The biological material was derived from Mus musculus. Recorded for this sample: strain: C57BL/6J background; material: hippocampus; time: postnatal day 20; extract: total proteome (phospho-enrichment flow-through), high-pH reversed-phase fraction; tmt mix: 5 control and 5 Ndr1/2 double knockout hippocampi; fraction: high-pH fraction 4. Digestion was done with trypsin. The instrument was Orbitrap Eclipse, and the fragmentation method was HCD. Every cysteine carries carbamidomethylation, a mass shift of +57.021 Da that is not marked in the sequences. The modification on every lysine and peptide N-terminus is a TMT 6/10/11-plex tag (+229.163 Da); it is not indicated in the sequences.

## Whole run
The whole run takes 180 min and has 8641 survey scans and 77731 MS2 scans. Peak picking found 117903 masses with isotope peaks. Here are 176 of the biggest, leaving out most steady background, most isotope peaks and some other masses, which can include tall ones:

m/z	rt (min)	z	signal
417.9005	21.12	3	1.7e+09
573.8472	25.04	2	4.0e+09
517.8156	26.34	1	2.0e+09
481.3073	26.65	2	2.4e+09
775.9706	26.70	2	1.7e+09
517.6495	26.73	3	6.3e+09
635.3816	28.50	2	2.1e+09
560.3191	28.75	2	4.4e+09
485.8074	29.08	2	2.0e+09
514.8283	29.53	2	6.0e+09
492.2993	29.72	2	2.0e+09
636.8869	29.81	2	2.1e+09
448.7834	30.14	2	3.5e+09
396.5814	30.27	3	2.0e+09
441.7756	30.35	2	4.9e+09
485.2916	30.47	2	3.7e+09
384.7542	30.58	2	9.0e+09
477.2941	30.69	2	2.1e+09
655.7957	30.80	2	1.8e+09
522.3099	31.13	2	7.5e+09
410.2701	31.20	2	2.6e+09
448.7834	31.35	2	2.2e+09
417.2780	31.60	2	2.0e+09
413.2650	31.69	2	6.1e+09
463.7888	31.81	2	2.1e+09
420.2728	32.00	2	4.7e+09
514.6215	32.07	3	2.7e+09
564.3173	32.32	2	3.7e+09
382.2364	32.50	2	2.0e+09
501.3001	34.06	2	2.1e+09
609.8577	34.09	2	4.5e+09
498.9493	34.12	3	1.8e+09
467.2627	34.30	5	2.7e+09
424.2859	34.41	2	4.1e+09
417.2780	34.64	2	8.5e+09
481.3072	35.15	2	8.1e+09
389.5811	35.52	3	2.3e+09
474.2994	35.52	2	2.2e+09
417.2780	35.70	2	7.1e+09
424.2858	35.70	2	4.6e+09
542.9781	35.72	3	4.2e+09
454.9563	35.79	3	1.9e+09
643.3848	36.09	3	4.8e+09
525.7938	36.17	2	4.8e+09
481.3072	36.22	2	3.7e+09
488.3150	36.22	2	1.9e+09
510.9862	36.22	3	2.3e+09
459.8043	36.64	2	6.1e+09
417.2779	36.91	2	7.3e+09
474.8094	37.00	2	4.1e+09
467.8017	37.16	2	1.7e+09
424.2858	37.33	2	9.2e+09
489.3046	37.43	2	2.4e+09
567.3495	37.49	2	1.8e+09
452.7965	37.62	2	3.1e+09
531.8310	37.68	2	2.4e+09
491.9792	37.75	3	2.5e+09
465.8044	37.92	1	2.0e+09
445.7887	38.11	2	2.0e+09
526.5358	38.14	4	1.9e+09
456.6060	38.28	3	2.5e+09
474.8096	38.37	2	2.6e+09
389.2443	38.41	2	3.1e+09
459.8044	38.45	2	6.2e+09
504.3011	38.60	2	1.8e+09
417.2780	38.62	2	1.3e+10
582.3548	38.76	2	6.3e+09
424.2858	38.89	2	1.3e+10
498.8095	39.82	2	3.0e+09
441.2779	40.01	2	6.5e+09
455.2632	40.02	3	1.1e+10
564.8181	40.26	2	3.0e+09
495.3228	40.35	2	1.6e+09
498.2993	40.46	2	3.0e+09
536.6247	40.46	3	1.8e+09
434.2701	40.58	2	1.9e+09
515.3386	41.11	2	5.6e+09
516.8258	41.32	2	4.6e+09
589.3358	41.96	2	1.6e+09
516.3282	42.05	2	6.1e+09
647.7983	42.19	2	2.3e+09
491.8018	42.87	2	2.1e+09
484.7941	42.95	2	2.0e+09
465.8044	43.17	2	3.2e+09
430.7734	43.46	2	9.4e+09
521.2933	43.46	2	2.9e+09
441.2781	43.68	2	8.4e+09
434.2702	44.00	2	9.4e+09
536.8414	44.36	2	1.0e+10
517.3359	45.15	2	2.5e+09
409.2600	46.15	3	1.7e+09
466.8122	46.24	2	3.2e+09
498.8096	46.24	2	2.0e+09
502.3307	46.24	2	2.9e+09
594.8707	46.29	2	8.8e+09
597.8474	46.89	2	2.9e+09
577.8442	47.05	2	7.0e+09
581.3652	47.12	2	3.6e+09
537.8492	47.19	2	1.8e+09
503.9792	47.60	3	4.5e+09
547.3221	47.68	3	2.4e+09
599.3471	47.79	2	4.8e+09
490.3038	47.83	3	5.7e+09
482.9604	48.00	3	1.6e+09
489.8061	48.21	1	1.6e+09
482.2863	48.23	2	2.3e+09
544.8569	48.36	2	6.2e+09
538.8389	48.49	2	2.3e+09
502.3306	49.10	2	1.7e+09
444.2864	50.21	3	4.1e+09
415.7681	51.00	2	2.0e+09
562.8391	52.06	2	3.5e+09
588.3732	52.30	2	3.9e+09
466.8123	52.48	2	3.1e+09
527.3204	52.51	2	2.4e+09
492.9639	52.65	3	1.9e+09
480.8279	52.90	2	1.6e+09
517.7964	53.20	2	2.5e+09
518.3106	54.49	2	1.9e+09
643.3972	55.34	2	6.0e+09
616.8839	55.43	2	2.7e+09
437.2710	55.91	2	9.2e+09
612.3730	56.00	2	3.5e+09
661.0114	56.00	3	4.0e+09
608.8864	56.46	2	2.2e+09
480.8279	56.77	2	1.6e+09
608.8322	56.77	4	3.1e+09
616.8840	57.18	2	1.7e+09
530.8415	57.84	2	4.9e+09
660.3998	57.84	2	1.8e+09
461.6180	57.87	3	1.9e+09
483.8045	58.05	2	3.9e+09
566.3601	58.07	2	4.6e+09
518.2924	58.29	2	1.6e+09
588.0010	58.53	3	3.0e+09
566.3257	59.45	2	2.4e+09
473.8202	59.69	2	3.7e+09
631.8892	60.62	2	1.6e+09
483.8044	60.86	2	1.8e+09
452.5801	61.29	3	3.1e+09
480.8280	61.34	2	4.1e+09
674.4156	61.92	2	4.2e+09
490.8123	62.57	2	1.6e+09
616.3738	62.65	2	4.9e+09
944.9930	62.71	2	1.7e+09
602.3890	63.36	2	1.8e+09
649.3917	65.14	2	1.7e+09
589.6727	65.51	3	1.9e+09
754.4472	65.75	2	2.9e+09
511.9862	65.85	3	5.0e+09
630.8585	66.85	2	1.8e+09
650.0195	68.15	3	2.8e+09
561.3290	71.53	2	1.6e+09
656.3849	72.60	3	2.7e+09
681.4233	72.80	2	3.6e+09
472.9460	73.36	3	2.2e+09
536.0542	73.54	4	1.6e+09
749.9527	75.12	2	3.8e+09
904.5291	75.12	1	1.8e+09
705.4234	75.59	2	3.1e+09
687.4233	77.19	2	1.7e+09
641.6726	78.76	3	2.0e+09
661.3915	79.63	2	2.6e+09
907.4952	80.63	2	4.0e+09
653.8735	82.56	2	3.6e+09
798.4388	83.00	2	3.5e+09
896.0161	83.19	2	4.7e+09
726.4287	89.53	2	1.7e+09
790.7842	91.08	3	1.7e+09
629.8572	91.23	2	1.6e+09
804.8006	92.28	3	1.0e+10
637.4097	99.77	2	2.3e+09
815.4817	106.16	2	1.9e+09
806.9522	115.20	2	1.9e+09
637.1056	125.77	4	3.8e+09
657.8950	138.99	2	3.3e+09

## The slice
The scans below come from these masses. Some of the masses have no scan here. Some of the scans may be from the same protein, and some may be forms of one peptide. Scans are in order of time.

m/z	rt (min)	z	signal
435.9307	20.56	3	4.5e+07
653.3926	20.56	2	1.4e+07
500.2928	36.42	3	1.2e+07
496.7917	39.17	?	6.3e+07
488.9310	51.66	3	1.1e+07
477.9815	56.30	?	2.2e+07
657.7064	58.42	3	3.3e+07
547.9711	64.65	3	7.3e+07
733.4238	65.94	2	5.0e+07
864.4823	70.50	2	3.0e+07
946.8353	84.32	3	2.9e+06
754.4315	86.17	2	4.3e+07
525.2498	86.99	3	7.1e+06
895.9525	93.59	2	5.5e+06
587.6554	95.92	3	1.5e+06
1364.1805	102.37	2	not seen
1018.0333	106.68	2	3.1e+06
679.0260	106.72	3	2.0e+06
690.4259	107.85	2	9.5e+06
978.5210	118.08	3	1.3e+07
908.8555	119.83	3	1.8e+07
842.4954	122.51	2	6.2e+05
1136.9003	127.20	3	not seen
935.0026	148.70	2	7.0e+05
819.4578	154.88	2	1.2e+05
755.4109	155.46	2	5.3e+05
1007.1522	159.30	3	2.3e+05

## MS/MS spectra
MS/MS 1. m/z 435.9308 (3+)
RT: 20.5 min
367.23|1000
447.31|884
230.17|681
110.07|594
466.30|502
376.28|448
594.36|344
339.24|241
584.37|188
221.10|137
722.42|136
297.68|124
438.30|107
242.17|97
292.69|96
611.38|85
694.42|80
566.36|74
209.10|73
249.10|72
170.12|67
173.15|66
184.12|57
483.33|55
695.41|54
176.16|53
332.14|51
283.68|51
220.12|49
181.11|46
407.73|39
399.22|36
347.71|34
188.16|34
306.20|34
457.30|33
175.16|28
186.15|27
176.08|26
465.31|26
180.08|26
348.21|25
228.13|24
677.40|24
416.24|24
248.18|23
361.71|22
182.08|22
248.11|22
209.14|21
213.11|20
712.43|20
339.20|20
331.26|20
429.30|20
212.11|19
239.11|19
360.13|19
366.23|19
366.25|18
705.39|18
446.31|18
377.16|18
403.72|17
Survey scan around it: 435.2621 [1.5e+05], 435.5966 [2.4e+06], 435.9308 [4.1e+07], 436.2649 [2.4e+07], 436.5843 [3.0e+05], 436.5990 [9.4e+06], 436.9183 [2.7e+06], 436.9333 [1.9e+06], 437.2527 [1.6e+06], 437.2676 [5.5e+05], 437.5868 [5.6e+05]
Proposed sequence: HVQQHAK, confident
Matched peaks: 367.23 (b1) | 447.31 (y2) | 230.17 (tag ion) | 110.07 (H immonium) | 466.30 (b2) | 376.28 (y1) | 594.36 (b3) | 339.24 (a1) | 584.37 (y3) | 722.42 (b4) | 297.68 (b3 2+) | 438.30 (a2) | 292.69 (y3 2+) | 694.42 (y4-H2O) | 566.36 (a3) | 209.10 (internal-HA) | 184.12 (b1 2+) | 695.41 (y4-NH3) | 181.11 (internal-HA-CO) | 348.21 (y4-NH3 2+) | 228.13 (internal-VQ) | 361.71 (b4 2+) | 712.43 (y4) | 429.30 (y2-H2O) | 705.39 (b4-NH3)

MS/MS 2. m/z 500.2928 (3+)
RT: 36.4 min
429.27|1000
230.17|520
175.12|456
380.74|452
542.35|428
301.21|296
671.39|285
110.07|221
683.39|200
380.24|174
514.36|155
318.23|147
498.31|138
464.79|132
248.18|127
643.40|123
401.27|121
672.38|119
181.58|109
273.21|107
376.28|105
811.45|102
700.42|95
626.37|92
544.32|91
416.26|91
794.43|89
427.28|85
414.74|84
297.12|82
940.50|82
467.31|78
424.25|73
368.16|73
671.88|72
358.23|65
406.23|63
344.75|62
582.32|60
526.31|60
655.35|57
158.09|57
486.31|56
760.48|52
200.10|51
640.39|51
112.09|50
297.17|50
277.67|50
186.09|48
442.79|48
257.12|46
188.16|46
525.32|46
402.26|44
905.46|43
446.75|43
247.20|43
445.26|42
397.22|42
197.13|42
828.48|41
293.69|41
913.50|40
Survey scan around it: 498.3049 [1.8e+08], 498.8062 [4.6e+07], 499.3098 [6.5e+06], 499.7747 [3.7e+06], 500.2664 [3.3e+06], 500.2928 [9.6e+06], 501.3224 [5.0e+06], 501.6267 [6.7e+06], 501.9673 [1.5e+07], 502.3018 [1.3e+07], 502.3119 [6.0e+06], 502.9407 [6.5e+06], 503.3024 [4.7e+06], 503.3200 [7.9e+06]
Proposed sequence: AQLEQGGAALRR, confident
Matched peaks: 429.27 (b2) | 230.17 (tag ion) | 175.12 (y1) | 542.35 (b3) | 301.21 (b1) | 671.39 (b4) | 683.39 (y7-NH3) | 514.36 (a3) | 498.31 (y4-NH3) | 643.40 (y6) | 401.27 (a2) | 273.21 (a1) | 811.45 (y8-NH3) | 700.42 (y7) | 626.37 (y6-NH3) | 427.28 (y3-NH3) | 414.74 (y8 2+) | 940.50 (y9-NH3) | 406.23 (y8-NH3 2+) | 158.09 (y1-NH3) | 200.10 (internal-GAA) | 112.09 (R-NH3 immonium) | 186.09 (internal-QG) | 257.12 (internal-GGAA) | 525.32 (b3-NH3) | 828.48 (y8) | 293.69 (y5 2+) | 913.50 (b7)

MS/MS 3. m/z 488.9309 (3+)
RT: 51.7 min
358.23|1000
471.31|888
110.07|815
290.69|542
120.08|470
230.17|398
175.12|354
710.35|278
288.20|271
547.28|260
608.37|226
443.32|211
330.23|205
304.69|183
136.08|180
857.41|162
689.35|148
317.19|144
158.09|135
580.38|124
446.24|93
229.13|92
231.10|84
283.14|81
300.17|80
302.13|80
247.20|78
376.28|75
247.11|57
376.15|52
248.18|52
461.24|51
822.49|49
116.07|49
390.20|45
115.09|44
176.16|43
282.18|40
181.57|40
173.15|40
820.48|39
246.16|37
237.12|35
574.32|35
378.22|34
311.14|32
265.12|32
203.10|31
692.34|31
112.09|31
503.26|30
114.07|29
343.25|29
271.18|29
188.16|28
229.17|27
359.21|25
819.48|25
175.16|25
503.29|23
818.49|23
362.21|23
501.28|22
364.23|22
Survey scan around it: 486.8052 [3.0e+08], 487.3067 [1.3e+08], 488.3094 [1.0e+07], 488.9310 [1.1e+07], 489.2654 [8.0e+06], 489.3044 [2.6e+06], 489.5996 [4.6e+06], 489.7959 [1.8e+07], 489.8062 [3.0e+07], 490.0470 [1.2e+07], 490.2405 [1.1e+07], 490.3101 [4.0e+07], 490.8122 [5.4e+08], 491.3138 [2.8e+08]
Proposed sequence: QLHFYTEAAR, confident
Matched peaks: 358.23 (b1) | 471.31 (b2) | 110.07 (H immonium) | 120.08 (F immonium) | 230.17 (tag ion) | 175.12 (y1) | 710.35 (y6) | 547.28 (y5) | 608.37 (b3) | 443.32 (a2) | 330.23 (a1) | 304.69 (b3 2+) | 136.08 (Y immonium) | 857.41 (y7) | 317.19 (y3) | 158.09 (y1-NH3) | 580.38 (a3) | 446.24 (y4) | 229.13 (y2-NH3) | 231.10 (internal-TE) | 283.14 (internal-FY-CO) | 300.17 (y3-NH3) | 302.13 (internal-TEA) | 247.11 (internal-YT-H2O) | 246.16 (y2) | 237.12 (internal-YT-CO) | 378.22 (b4 2+) | 311.14 (internal-FY) | 265.12 (internal-YT) | 203.10 (internal-TE-CO) | 692.34 (y6-H2O) | 112.09 (R-NH3 immonium) | 501.28 (b6-H2O 2+)

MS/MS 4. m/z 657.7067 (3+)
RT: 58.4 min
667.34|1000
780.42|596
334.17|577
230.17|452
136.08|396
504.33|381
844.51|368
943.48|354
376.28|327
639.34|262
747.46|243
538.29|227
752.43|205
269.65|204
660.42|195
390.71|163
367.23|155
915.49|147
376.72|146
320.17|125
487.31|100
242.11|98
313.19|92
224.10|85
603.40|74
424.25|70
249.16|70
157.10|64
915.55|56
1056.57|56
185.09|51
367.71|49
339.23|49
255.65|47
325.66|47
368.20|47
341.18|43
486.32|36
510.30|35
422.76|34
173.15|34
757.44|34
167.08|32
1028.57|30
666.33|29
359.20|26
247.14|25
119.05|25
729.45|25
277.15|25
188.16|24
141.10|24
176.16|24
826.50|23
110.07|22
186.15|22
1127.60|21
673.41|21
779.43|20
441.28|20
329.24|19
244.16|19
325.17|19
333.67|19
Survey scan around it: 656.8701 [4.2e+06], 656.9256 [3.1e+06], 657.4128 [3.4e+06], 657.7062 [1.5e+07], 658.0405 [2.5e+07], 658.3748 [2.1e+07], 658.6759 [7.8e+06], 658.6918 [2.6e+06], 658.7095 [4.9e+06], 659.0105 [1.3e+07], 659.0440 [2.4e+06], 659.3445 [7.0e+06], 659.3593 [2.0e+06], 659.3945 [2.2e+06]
Proposed sequence: HGNEIYIAPSGVQK, confident
Matched peaks: 667.34 (b4) | 780.42 (b5) | 334.17 (b4 2+) | 230.17 (tag ion) | 136.08 (Y immonium) | 504.33 (y2) | 844.51 (y6) | 943.48 (b6) | 376.28 (y1) | 639.34 (a4) | 747.46 (y5) | 538.29 (b3) | 752.43 (a5) | 269.65 (b3 2+) | 660.42 (y4) | 390.71 (b5 2+) | 367.23 (b1) | 915.49 (a6) | 487.31 (y2-NH3) | 242.11 (internal-PSG) | 224.10 (internal-PSG-H2O) | 603.40 (y3) | 424.25 (b2) | 249.16 (internal-IY-CO) | 157.10 (internal-GV) | 915.55 (y7) | 1056.57 (b7) | 185.09 (internal-PS) | 339.23 (a1) | 325.66 (b4-NH3 2+) | 341.18 (internal-PSGV) | 486.32 (y2-H2O) | 510.30 (a3) | 422.76 (y6 2+) | 167.08 (internal-PS-H2O) | 1028.57 (a7) | 729.45 (y5-H2O) | 277.15 (internal-IY) | 826.50 (y6-H2O) | 110.07 (H immonium) | 1127.60 (b8) | 244.16 (y2-NH3 2+) | 325.17 (b4-H2O 2+)

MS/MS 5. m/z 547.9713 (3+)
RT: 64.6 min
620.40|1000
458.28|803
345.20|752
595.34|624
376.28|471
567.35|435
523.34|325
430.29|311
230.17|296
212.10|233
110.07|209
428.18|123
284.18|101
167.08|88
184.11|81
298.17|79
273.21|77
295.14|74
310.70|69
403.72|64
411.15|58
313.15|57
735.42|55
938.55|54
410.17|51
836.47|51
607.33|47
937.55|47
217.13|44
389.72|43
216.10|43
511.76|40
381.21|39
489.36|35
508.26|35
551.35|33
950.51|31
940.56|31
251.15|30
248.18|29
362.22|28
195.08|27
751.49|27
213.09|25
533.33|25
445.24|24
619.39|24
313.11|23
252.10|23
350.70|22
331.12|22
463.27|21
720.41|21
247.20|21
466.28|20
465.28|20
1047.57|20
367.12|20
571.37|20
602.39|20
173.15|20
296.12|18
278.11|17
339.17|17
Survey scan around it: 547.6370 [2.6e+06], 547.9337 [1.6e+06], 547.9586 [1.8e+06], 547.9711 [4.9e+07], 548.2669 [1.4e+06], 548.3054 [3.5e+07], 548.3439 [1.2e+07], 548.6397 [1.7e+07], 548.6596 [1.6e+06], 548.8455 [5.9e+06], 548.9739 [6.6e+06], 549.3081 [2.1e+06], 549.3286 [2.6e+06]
Proposed sequence: DLHPNTDPFK, confident
Matched peaks: 620.40 (y3) | 458.28 (b2) | 345.20 (b1) | 595.34 (b3) | 376.28 (y1) | 567.35 (a3) | 523.34 (y2) | 430.29 (a2) | 230.17 (tag ion) | 212.10 (internal-PN) | 110.07 (H immonium) | 428.18 (internal-PNTD) | 184.11 (internal-PN-CO) | 298.17 (b3 2+) | 295.14 (internal-PNT-H2O) | 310.70 (y3 2+) | 403.72 (b5 2+) | 313.15 (internal-PNT) | 735.42 (y4) | 836.47 (y5) | 216.10 (internal-NT) | 511.76 (b7 2+) | 950.51 (y6) | 251.15 (internal-LH) | 213.09 (internal-DP) | 445.24 (b6-H2O 2+) | 313.11 (internal-NTD-H2O) | 331.12 (internal-NTD) | 1047.57 (y7) | 602.39 (y3-H2O)

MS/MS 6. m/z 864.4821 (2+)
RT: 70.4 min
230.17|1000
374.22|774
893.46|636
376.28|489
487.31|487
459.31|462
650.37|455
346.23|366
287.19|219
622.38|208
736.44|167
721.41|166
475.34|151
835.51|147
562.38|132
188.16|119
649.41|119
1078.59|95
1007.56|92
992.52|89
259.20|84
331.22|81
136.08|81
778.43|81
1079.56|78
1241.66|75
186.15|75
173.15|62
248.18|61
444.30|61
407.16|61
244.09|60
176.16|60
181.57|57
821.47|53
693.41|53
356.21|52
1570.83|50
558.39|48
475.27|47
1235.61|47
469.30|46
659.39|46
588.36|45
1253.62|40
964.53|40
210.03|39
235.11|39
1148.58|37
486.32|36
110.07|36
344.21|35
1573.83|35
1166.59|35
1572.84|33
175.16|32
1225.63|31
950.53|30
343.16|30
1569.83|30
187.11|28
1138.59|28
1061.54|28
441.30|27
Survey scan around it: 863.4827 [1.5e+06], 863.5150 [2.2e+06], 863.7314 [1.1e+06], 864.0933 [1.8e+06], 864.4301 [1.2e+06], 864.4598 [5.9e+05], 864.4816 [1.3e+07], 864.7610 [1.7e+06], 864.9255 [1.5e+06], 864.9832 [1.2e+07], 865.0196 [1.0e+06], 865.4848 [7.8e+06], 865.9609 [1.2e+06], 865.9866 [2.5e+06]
Proposed sequence: GSIYAGDVSSSVK, confident
Matched peaks: 230.17 (tag ion) | 374.22 (b2) | 893.46 (b7) | 376.28 (y1) | 487.31 (b3) | 459.31 (a3) | 650.37 (b4) | 346.23 (a2) | 287.19 (b1) | 622.38 (a4) | 736.44 (y5) | 721.41 (b5) | 475.34 (y2) | 835.51 (y6) | 562.38 (y3) | 649.41 (y4) | 1078.59 (y9) | 1007.56 (y8) | 992.52 (b8) | 259.20 (a1) | 136.08 (Y immonium) | 778.43 (b6) | 1079.56 (b9) | 1241.66 (y10) | 407.16 (internal-YAGD) | 244.09 (internal-AGD) | 693.41 (a5) | 356.21 (b2-H2O) | 1235.61 (b11-H2O) | 469.30 (b3-H2O) | 1253.62 (b11) | 964.53 (a8) | 235.11 (internal-YA) | 1148.58 (b10-H2O) | 1166.59 (b10) | 1225.63 (a11) | 950.53 (y7) | 343.16 (internal-AGDV) | 187.11 (internal-VS) | 1138.59 (a10) | 1061.54 (b9-H2O)

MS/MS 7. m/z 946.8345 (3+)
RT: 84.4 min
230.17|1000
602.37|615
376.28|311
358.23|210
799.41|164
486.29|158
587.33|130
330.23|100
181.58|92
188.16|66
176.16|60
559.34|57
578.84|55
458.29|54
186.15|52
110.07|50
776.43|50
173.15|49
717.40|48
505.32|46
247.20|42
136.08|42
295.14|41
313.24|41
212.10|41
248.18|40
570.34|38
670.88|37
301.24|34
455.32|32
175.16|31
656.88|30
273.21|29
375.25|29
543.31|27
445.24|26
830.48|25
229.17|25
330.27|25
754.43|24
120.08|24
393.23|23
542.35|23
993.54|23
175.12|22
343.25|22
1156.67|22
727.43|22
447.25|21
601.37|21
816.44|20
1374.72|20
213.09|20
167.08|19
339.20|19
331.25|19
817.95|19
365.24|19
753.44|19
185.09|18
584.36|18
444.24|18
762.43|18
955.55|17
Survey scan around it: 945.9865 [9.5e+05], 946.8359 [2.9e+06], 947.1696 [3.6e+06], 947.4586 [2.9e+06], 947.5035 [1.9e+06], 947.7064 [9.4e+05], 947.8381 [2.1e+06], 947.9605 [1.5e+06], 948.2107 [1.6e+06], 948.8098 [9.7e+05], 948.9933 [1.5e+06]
Proposed sequence: QQTPDKPSPNM[Oxidation]FYIDPEK, confident
Matched peaks: 230.17 (tag ion) | 602.37 (y3) | 376.28 (y1) | 358.23 (b1) | 799.41 (b5) | 486.29 (b2) | 587.33 (b3) | 330.23 (a1) | 559.34 (a3) | 578.84 (b6 2+) | 458.29 (a2) | 776.43 (b10 2+) | 717.40 (y4) | 505.32 (y2) | 136.08 (Y immonium) | 212.10 (internal-PN) | 570.34 (internal-PDK) | 670.88 (b8 2+) | 455.32 (internal-KP) | 830.48 (y5) | 754.43 (internal-PDKPS) | 120.08 (F immonium) | 542.35 (internal-KPS) | 993.54 (y6) | 1156.67 (b6) | 213.09 (internal-PD) | 167.08 (internal-PS-H2O) | 185.09 (internal-PS) | 584.36 (y3-H2O)

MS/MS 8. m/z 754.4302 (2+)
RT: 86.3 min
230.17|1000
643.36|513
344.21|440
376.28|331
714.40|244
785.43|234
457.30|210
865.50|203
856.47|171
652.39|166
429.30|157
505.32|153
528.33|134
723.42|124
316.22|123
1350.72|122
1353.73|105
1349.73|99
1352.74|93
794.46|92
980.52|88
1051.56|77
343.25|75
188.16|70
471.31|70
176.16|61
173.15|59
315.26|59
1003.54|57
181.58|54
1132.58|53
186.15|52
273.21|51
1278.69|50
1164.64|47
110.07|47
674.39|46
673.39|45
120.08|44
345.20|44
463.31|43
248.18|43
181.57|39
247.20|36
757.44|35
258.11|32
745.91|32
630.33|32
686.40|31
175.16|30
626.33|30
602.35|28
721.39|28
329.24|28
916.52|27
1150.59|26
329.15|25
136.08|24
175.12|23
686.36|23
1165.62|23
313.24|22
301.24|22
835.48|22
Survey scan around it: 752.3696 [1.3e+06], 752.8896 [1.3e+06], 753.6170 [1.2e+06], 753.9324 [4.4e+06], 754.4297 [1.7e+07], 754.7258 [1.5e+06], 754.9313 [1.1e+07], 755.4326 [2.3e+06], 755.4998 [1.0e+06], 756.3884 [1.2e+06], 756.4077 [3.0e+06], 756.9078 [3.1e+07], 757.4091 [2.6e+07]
Proposed sequence: NLADAAAFEK, confident
Matched peaks: 230.17 (tag ion) | 643.36 (b4) | 344.21 (b1) | 376.28 (y1) | 714.40 (b5) | 785.43 (b6) | 457.30 (b2) | 865.50 (y6) | 856.47 (b7) | 652.39 (y3) | 429.30 (a2) | 505.32 (y2) | 528.33 (b3) | 723.42 (y4) | 316.22 (a1) | 794.46 (y5) | 980.52 (y7) | 1051.56 (y8) | 1003.54 (b8) | 1132.58 (b9) | 1164.64 (y9) | 120.08 (F immonium) | 757.44 (a6) | 258.11 (internal-ADA) | 745.91 (precursor-NH3 2+) | 686.40 (a5) | 626.33 (b4-NH3) | 329.15 (internal-ADAA)

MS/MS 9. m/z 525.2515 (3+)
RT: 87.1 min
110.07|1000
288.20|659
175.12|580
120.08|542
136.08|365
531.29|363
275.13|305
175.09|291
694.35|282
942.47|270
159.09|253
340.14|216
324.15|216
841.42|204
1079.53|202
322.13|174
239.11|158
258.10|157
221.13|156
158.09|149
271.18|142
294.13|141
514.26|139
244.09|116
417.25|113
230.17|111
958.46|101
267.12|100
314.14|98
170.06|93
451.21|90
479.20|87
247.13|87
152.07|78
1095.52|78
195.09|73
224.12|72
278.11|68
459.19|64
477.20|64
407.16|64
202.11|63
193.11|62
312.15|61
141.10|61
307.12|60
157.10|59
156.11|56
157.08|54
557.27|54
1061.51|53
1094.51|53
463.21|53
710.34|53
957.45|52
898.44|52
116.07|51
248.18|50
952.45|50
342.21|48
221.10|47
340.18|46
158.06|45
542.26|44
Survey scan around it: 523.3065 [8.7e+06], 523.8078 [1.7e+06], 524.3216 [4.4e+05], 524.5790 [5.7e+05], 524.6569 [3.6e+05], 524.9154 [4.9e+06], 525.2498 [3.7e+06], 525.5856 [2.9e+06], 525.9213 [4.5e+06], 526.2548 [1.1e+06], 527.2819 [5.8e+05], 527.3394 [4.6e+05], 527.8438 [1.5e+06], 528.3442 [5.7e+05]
Proposed sequence: none found

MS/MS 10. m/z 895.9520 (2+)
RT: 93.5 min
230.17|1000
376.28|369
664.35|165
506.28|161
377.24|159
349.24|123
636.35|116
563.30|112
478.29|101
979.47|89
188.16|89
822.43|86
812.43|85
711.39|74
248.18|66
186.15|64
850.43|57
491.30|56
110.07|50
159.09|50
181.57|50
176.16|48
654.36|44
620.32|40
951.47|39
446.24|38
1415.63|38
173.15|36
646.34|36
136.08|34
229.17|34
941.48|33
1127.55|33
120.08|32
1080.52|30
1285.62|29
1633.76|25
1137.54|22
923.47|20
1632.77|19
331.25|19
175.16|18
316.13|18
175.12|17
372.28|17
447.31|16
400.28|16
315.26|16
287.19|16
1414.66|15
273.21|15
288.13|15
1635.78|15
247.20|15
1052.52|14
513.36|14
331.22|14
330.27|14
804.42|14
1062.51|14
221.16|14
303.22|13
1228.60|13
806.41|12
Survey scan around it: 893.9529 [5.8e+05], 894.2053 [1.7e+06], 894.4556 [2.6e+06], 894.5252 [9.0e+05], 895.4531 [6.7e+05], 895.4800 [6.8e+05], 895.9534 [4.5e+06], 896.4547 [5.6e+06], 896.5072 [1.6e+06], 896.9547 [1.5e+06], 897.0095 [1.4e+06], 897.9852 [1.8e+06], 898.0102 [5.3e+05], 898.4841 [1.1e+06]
Proposed sequence: FEGTWETGYDK, confident
Matched peaks: 230.17 (tag ion) | 376.28 (y1) | 664.35 (b4) | 506.28 (b2) | 377.24 (b1) | 349.24 (a1) | 636.35 (y3-H2O) | 563.30 (b3) | 478.29 (a2) | 979.47 (b6) | 822.43 (a5) | 812.43 (y5) | 711.39 (y4) | 850.43 (b5) | 491.30 (y2) | 159.09 (W immonium) | 654.36 (y3) | 951.47 (a6) | 1415.63 (b10) | 646.34 (b4-H2O) | 136.08 (Y immonium) | 941.48 (y6) | 1127.55 (y7) | 120.08 (F immonium) | 1080.52 (b7) | 1285.62 (y9) | 1137.54 (b8) | 923.47 (y6-H2O) | 316.13 (internal-WE) | 1414.66 (y10) | 288.13 (internal-TW) | 1052.52 (a7) | 1062.51 (b7-H2O) | 1228.60 (y8)

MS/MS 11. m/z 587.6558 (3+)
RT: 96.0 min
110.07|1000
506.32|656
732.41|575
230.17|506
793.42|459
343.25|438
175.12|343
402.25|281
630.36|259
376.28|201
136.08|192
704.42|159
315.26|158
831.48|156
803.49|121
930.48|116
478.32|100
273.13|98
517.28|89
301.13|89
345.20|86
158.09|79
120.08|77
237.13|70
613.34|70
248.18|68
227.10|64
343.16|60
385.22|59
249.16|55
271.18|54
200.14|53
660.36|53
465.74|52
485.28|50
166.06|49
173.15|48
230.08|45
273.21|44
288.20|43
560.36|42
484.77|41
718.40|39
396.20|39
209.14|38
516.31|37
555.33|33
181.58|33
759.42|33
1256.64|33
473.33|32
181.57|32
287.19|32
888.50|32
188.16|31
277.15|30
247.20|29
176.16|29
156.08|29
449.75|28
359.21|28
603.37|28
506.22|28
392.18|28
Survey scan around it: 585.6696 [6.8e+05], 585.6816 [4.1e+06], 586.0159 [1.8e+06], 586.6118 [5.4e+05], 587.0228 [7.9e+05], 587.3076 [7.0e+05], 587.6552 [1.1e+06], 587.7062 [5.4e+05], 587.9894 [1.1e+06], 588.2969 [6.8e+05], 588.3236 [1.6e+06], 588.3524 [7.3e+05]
Proposed sequence: LYPEVHYLDNIR, confident
Matched peaks: 110.07 (H immonium) | 506.32 (b2) | 732.41 (b4) | 230.17 (tag ion) | 793.42 (y6) | 343.25 (b1) | 175.12 (y1) | 402.25 (y3) | 630.36 (y5) | 136.08 (Y immonium) | 704.42 (a4) | 315.26 (a1) | 831.48 (b5) | 803.49 (a5) | 930.48 (y7) | 478.32 (a2) | 273.13 (internal-HY-CO) | 517.28 (y4) | 301.13 (internal-HY) | 158.09 (y1-NH3) | 237.13 (internal-VH) | 227.10 (internal-PE) | 343.16 (internal-LDN) | 385.22 (y3-NH3) | 249.16 (internal-YL-CO) | 271.18 (y2-NH3) | 465.74 (y7 2+) | 485.28 (b6 2+ isotope) | 230.08 (internal-DN) | 288.20 (y2) | 484.77 (b6 2+) | 209.14 (internal-VH-CO) | 277.15 (internal-YL) | 603.37 (b3) | 506.22 (internal-YLDN) | 392.18 (internal-YLD)

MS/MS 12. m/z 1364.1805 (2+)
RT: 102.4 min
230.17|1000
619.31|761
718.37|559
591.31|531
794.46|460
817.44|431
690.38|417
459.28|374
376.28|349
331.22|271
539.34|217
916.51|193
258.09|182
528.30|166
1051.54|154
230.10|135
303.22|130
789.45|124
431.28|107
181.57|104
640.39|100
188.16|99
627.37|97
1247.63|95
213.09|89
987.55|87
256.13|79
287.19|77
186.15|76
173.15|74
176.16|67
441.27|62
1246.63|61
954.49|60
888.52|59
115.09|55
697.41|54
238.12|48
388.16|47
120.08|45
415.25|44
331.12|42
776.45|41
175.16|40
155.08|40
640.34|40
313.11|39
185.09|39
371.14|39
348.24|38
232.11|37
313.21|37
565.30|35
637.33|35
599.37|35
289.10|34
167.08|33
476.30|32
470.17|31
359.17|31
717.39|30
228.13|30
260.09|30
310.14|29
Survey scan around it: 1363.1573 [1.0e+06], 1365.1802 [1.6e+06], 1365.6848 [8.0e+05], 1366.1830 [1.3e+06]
Proposed sequence: TQCVVVAGSDAFPDPCPGTYK, confident
Matched peaks: 230.17 (tag ion) | 619.31 (b3) | 718.37 (b4) | 591.31 (a3) | 794.46 (y5) | 817.44 (b5) | 690.38 (a4) | 459.28 (b2) | 376.28 (y1) | 331.22 (b1) | 539.34 (y2) | 916.51 (b6) | 258.09 (internal-PC) | 1051.54 (y7) | 230.10 (internal-PC-CO) | 303.22 (a1) | 789.45 (a5) | 431.28 (a2) | 640.39 (y3) | 213.09 (internal-PD) | 987.55 (b7) | 256.13 (internal-PGT) | 441.27 (b2-H2O) | 1246.63 (b10) | 954.49 (y6) | 888.52 (a6) | 697.41 (y4) | 238.12 (internal-PGT-H2O) | 388.16 (internal-QCV) | 120.08 (F immonium) | 331.12 (internal-AGSD) | 776.45 (y5-H2O) | 155.08 (internal-PG) | 185.09 (internal-PD-CO) | 289.10 (internal-QC) | 470.17 (internal-PDPC) | 359.17 (internal-CVV) | 228.13 (internal-VAG) | 260.09 (internal-GSD) | 310.14 (internal-PDP)

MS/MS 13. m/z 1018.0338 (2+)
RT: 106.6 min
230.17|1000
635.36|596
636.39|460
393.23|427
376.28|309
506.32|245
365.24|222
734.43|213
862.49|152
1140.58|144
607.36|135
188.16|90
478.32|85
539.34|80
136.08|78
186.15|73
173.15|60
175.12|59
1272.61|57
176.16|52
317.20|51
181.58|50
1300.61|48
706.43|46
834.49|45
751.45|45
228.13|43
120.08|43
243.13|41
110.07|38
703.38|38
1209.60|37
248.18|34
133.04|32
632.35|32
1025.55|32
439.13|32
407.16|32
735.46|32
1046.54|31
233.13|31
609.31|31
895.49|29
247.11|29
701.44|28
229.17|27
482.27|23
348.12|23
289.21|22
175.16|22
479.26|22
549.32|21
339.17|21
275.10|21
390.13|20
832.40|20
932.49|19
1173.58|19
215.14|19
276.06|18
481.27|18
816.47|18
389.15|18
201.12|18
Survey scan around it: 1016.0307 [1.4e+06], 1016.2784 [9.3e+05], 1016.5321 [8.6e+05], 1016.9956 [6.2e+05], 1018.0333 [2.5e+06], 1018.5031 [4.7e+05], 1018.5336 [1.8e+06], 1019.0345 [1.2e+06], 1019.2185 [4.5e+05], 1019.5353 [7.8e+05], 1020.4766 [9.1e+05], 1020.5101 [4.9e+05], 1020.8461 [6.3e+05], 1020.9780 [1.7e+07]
Proposed sequence: YLEVQYDCVPYK, confident
Matched peaks: 230.17 (tag ion) | 635.36 (b3) | 636.39 (y3) | 393.23 (b1) | 376.28 (y1) | 506.32 (b2) | 365.24 (a1) | 734.43 (b4) | 862.49 (b5) | 1140.58 (b7) | 607.36 (a3) | 478.32 (a2) | 539.34 (y2) | 136.08 (Y immonium) | 1272.61 (a8) | 1300.61 (b8) | 706.43 (a4) | 834.49 (a5) | 228.13 (internal-VQ) | 243.13 (internal-LE) | 133.04 (C(cam) immonium) | 1025.55 (b6) | 439.13 (internal-YDC) | 407.16 (internal-QYD) | 735.46 (y4) | 895.49 (y5) | 1173.58 (y7) | 215.14 (internal-LE-CO) | 276.06 (internal-DC)

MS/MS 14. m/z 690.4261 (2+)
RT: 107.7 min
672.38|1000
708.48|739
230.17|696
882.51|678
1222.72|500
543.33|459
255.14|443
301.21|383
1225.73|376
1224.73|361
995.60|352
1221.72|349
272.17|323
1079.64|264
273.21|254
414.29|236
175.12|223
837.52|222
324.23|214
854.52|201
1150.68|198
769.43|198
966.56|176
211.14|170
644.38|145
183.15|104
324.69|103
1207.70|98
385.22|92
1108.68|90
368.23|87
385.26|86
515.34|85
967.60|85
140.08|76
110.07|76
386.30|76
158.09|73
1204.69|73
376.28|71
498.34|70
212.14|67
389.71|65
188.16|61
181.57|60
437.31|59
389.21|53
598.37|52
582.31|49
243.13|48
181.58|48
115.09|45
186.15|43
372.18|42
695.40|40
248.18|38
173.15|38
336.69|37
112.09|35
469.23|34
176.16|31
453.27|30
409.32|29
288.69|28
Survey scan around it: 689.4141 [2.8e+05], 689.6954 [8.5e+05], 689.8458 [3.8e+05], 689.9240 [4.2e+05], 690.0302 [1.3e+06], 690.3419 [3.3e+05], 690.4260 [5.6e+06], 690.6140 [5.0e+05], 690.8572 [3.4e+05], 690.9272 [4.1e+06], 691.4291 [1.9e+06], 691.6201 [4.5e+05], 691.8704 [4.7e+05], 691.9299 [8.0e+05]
Proposed sequence: ALEEPLLLPR, confident
Matched peaks: 672.38 (b4) | 708.48 (y6) | 230.17 (tag ion) | 882.51 (b6) | 543.33 (b3) | 255.14 (y2-NH3) | 301.21 (b1) | 995.60 (b7) | 272.17 (y2) | 1079.64 (y9) | 273.21 (a1) | 414.29 (b2) | 175.12 (y1) | 837.52 (y7) | 324.23 (internal-PLL) | 854.52 (a6) | 769.43 (b5) | 966.56 (y8) | 211.14 (internal-PL) | 644.38 (a4) | 183.15 (internal-PL-CO) | 1108.68 (b8) | 368.23 (y3-NH3) | 385.26 (y3) | 515.34 (a3) | 967.60 (a7) | 386.30 (a2) | 158.09 (y1-NH3) | 498.34 (y4) | 437.31 (internal-PLLL) | 243.13 (internal-LE) | 372.18 (internal-LEE) | 112.09 (R-NH3 immonium) | 469.23 (internal-LEEP) | 453.27 (internal-EPLL)

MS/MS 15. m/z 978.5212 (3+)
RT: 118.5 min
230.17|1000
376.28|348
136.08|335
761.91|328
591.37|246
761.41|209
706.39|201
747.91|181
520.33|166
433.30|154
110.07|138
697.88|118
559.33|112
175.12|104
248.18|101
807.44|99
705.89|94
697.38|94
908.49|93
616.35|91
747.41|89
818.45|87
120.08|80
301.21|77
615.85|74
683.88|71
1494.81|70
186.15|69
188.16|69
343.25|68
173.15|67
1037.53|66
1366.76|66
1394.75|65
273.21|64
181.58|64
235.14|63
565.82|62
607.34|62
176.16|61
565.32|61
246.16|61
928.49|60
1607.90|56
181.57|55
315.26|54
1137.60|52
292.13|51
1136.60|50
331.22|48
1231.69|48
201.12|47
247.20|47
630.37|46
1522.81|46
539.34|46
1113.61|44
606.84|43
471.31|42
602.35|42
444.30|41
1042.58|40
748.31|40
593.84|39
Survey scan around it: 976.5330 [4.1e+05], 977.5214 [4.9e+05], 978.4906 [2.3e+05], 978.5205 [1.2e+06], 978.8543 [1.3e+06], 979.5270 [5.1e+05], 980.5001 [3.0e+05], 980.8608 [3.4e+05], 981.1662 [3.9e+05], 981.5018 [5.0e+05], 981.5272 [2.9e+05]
Proposed sequence: TLDRETIATYQLYVETTDASGK, confident
Matched peaks: 230.17 (tag ion) | 376.28 (y1) | 136.08 (Y immonium) | 761.91 (b11 2+ isotope) | 591.37 (y4) | 761.41 (b11 2+) | 706.39 (y5) | 520.33 (y3) | 433.30 (y2) | 697.88 (b10 2+ isotope) | 559.33 (b3) | 807.44 (y6) | 697.38 (b10 2+) | 908.49 (y7) | 616.35 (b9 2+ isotope) | 615.85 (b9 2+) | 1037.53 (y8) | 565.82 (b8 2+ isotope) | 607.34 (b9-H2O 2+ isotope) | 565.32 (b8 2+) | 928.49 (b6-NH3) | 1137.60 (y9 isotope) | 292.13 (internal-YQ) | 1136.60 (y9) | 331.22 (b1) | 606.84 (b9-H2O 2+) | 444.30 (b2)

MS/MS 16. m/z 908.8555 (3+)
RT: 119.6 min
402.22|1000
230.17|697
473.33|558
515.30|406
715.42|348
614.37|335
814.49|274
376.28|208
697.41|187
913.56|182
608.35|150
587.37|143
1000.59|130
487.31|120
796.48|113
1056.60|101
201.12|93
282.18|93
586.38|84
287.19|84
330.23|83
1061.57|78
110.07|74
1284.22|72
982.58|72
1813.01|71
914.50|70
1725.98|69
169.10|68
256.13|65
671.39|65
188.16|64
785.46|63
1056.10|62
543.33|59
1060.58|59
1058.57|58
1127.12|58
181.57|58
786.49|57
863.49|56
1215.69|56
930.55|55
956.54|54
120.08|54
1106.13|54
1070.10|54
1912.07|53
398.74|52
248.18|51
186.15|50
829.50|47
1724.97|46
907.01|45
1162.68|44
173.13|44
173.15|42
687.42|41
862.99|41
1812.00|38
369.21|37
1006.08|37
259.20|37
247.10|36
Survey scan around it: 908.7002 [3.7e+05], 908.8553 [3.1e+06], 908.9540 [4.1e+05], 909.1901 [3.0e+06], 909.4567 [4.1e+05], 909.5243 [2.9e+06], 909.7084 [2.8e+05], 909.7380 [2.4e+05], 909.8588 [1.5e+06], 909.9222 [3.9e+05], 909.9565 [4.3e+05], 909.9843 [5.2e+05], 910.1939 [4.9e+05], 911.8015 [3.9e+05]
Proposed sequence: GDIVTVVSPALLDRETLENPK, confident
Matched peaks: 402.22 (b2) | 230.17 (tag ion) | 473.33 (y2) | 515.30 (b3) | 715.42 (b5) | 614.37 (b4) | 814.49 (b6) | 376.28 (y1) | 697.41 (b5-H2O) | 913.56 (b7) | 608.35 (y8 2+) | 587.37 (y3) | 1000.59 (b8) | 487.31 (a3) | 796.48 (b6-H2O) | 1056.60 (y17 2+ isotope) | 201.12 (internal-VT) | 282.18 (internal-PAL) | 586.38 (a4) | 287.19 (b1) | 982.58 (b8-H2O) | 1813.01 (y14 isotope) | 1725.98 (y13 isotope) | 169.10 (internal-PA) | 256.13 (internal-SPA) | 1056.10 (y17 2+) | 786.49 (a6) | 863.49 (y13 2+ isotope) | 1215.69 (y8) | 930.55 (y6) | 829.50 (y5) | 1724.97 (y13) | 173.13 (internal-VT-CO) | 687.42 (a5) | 862.99 (y13 2+) | 1812.00 (y14) | 369.21 (internal-SPAL) | 259.20 (a1)

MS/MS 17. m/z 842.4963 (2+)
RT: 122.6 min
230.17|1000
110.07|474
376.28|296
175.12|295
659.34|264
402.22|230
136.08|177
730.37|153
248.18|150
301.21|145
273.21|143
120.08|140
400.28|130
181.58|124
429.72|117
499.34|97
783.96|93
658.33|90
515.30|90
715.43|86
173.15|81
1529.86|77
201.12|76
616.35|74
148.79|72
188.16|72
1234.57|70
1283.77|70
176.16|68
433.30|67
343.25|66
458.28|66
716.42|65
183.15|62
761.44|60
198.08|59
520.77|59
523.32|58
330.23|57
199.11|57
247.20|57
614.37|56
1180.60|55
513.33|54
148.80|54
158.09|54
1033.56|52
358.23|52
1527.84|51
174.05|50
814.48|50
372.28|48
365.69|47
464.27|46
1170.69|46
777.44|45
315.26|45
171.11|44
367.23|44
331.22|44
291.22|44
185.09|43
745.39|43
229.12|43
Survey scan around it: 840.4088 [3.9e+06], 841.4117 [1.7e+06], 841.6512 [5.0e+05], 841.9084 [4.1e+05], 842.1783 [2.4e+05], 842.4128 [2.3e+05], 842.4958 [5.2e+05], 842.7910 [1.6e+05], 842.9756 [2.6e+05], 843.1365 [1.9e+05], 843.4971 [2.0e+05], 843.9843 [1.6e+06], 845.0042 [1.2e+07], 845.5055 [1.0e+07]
Compared with scan 16, this peptide measures about 1040.57 Da lighter. Recurring here: that scan's b2, b3, b4 and b6. Shifted by that mass: that scan's y8 to 175.12 (y1 here).
Proposed sequence: GDIVTVVSPALLDR, fairly confident
Matched peaks: 230.17 (tag ion) | 175.12 (y1) | 402.22 (b2) | 515.30 (b3) | 614.37 (b4) | 158.09 (y1-NH3) | 814.48 (b6)

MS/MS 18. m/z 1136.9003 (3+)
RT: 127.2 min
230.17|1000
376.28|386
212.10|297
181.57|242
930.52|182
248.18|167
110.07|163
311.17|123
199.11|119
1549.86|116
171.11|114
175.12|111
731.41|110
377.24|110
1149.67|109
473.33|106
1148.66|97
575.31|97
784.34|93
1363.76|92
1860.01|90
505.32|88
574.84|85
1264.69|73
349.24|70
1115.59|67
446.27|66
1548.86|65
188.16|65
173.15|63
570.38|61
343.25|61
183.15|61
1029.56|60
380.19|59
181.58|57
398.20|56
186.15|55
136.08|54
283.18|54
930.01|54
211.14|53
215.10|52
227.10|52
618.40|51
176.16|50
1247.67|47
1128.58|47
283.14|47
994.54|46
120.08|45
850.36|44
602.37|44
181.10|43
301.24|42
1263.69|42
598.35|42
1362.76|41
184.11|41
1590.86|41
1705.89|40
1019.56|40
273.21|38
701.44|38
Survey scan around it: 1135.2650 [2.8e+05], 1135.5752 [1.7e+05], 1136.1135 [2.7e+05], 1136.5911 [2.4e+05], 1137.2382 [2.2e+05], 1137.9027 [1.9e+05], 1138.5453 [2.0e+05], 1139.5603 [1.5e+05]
Proposed sequence: CTSGGYYRYDDMLVVPIIENTPEEK at M+1, tentative
Matched peaks: 230.17 (tag ion) | 376.28 (y1) | 731.41 (y4) | 784.34 (b11 2+) | 505.32 (y2) | 136.08 (Y immonium)

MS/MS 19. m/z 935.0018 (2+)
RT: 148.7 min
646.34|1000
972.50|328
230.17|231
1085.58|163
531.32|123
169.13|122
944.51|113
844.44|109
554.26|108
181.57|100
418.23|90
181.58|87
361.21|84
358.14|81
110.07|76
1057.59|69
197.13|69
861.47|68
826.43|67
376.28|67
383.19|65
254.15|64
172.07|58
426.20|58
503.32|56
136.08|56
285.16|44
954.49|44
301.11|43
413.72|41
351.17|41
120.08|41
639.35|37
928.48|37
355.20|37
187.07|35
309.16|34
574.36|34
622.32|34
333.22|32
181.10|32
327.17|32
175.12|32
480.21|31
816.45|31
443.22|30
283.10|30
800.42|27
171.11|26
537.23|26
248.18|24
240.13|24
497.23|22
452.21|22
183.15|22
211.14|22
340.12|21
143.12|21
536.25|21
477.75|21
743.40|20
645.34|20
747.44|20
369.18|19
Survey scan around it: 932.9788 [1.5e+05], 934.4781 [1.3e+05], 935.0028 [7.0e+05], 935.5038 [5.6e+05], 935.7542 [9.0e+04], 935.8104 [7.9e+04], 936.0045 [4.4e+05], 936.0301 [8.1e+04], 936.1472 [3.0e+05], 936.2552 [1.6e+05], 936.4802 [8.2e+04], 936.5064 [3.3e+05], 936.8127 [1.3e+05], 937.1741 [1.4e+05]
Proposed sequence: MGLDPTQLPVGENGIV, confident
Matched peaks: 646.34 (b4) | 972.50 (b7) | 230.17 (tag ion) | 1085.58 (b8) | 531.32 (b3) | 169.13 (internal-PV-CO) | 944.51 (a7) | 844.44 (b6) | 554.26 (internal-PVGENG) | 418.23 (b2) | 361.21 (b1) | 358.14 (internal-GENG) | 1057.59 (a8) | 197.13 (internal-PV) | 826.43 (b6-H2O) | 383.19 (internal-GLDP) | 254.15 (internal-PVG) | 172.07 (internal-NG) | 503.32 (a3) | 285.16 (internal-NGI) | 954.49 (b7-H2O) | 301.11 (internal-GEN) | 187.07 (internal-GE) | 309.16 (internal-PTQ-H2O) | 333.22 (a1) | 327.17 (internal-PTQ) | 816.45 (a6) | 283.10 (internal-GEN-H2O) | 171.11 (internal-GL) | 497.23 (internal-PVGEN) | 183.15 (internal-LP-CO) | 211.14 (internal-LP) | 143.12 (internal-GL-CO) | 743.40 (b5)

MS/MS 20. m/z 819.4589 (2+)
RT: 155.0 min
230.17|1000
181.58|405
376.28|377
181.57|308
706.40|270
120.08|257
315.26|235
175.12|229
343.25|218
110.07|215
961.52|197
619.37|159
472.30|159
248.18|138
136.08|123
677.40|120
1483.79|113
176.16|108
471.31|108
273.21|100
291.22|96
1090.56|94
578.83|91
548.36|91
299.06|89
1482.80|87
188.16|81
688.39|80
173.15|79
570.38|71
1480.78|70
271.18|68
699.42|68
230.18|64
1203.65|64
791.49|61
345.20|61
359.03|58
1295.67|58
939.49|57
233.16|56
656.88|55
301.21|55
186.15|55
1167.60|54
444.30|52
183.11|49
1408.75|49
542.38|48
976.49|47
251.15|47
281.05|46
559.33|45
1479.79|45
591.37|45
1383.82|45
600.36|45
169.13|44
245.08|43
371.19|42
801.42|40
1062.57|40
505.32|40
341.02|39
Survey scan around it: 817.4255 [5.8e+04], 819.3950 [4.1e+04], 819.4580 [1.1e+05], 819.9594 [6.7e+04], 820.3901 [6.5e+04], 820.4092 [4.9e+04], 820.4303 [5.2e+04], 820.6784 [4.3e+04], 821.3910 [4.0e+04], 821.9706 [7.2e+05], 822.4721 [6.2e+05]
Proposed sequence: LQVEFDELFLR, confident
Matched peaks: 230.17 (tag ion) | 120.08 (F immonium) | 315.26 (a1) | 175.12 (y1) | 343.25 (b1) | 961.52 (b6) | 677.40 (y5) | 471.31 (b2) | 1090.56 (b7) | 548.36 (y4) | 570.38 (b3) | 271.18 (y2-NH3) | 699.42 (b4) | 1203.65 (b8) | 1295.67 (y10) | 939.49 (y7) | 1167.60 (y9) | 542.38 (a3) | 1062.57 (a7)

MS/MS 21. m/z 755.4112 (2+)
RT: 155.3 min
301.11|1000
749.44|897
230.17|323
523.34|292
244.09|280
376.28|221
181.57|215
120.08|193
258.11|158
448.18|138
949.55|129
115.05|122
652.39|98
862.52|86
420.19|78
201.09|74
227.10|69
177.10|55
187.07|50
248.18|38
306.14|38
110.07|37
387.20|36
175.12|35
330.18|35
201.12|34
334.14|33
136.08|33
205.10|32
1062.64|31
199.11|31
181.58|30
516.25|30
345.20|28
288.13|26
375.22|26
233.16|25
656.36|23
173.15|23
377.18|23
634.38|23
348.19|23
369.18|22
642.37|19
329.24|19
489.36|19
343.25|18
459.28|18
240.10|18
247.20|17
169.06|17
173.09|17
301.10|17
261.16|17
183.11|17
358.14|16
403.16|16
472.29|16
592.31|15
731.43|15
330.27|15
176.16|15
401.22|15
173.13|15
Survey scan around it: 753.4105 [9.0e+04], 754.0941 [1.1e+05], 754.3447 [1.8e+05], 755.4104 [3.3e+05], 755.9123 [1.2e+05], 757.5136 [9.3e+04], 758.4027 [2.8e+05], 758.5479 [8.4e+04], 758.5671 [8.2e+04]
Proposed sequence: unknown

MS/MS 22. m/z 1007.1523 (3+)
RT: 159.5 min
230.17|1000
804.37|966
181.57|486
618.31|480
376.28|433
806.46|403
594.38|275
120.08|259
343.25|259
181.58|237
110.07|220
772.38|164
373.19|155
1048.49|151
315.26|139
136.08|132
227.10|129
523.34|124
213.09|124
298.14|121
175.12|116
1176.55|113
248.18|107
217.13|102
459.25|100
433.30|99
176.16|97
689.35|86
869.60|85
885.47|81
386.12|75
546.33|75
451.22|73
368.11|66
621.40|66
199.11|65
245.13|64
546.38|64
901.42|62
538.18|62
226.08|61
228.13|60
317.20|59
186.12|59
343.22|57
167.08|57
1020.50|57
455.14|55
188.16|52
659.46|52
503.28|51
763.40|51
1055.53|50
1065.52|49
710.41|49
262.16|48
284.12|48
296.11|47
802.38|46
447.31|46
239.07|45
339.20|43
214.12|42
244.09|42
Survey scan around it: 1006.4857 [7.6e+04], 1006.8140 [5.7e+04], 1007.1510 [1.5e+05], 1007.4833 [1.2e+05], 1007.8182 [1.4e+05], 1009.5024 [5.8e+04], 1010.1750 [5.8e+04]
Proposed sequence: ICDADPFQMENVQCYLPDAFK, confident
Matched peaks: 230.17 (tag ion) | 804.37 (b5) | 618.31 (b3) | 376.28 (y1) | 806.46 (y5) | 594.38 (y3) | 120.08 (F immonium) | 343.25 (b1) | 373.19 (internal-PFQ) | 1048.49 (b7) | 315.26 (a1) | 136.08 (Y immonium) | 523.34 (y2) | 213.09 (internal-DP) | 1176.55 (b8) | 217.13 (internal-PF-CO) | 689.35 (b4) | 245.13 (internal-PF) | 901.42 (b6) | 226.08 (internal-EN-H2O) | 228.13 (internal-VQ) | 186.12 (internal-NV-CO) | 1020.50 (a7) | 503.28 (b2) | 284.12 (internal-ADP) | 214.12 (internal-NV) | 244.09 (internal-EN)

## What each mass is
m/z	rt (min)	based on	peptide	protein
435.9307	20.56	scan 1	HVQQHAK	Comt
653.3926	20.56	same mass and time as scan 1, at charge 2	HVQQHAK	Comt
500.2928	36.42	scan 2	AQLEQGGAALRR	Cc2d1a
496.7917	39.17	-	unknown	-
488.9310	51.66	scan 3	QLHFYTEAAR	Cc2d1a
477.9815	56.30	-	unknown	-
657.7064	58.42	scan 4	HGNEIYIAPSGVQK	Apip
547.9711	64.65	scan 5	DLHPNTDPFK	Cdh13
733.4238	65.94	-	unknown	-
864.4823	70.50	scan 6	GSIYAGDVSSSVK	Adgrl1
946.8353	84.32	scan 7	QQTPDKPSPNM[Oxidation]FYIDPEK	Cdh13
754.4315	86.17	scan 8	NLADAAAFEK	Adgrl1
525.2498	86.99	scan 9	unknown	-
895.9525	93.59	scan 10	FEGTWETGYDK	Adgrl1
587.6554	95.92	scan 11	LYPEVHYLDNIR	Epg5
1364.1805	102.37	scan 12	TQCVVVAGSDAFPDPCPGTYK	Adgrl1
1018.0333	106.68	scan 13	YLEVQYDCVPYK	a variant or close relative of Adgrl1
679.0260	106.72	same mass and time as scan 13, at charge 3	YLEVQYDCVPYK	a variant or close relative of Adgrl1
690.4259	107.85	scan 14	ALEEPLLLPR	Adgrl1
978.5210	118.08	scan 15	TLDRETIATYQLYVETTDASGK	Cdh13
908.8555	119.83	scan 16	GDIVTVVSPALLDRETLENPK	Cdh13
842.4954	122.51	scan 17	GDIVTVVSPALLDR	Cdh13
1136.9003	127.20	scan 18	CTSGGYYRYDDMLVVPIIENTPEEK at M+1 (uncertain)	Apip, if the peptide is right
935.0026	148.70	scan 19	MGLDPTQLPVGENGIV	Apip
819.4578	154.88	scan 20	LQVEFDELFLR	Epg5
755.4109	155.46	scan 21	unknown	-
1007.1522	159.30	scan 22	ICDADPFQMENVQCYLPDAFK	Adgrl1

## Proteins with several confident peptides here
- Scans 2 and 3: 2 peptides of Coiled-coil and C2 domain-containing protein 1A (Cc2d1a, Q8K1A6). These scans cover residues 884-895 and 904-913 of its 943 residues.
- Scans 4 and 19: 2 peptides of Methylthioribulose-1-phosphate dehydratase (Apip, Q9WVQ5). These scans cover residues 51-64 and 226-241 of its 241 residues. Scan 18 may belong here too.
- Scans 5, 7, 15, 16 and 17: 5 peptides of Cadherin-13 (Cdh13, Q9WTR5). These scans cover residues 202-223, 288-326 and 610-619 of its 714 residues.
- Scans 6, 8, 10, 12, 13, 14 and 22: 7 peptides of Adhesion G protein-coupled receptor L1 (Adgrl1, Q80TR1) or of its close relatives.
- Scans 11 and 20: 2 peptides of Ectopic P granules protein 5 homolog (Epg5, Q80TA9). These scans cover residues 675-685 and 2561-2572 of its 2572 residues.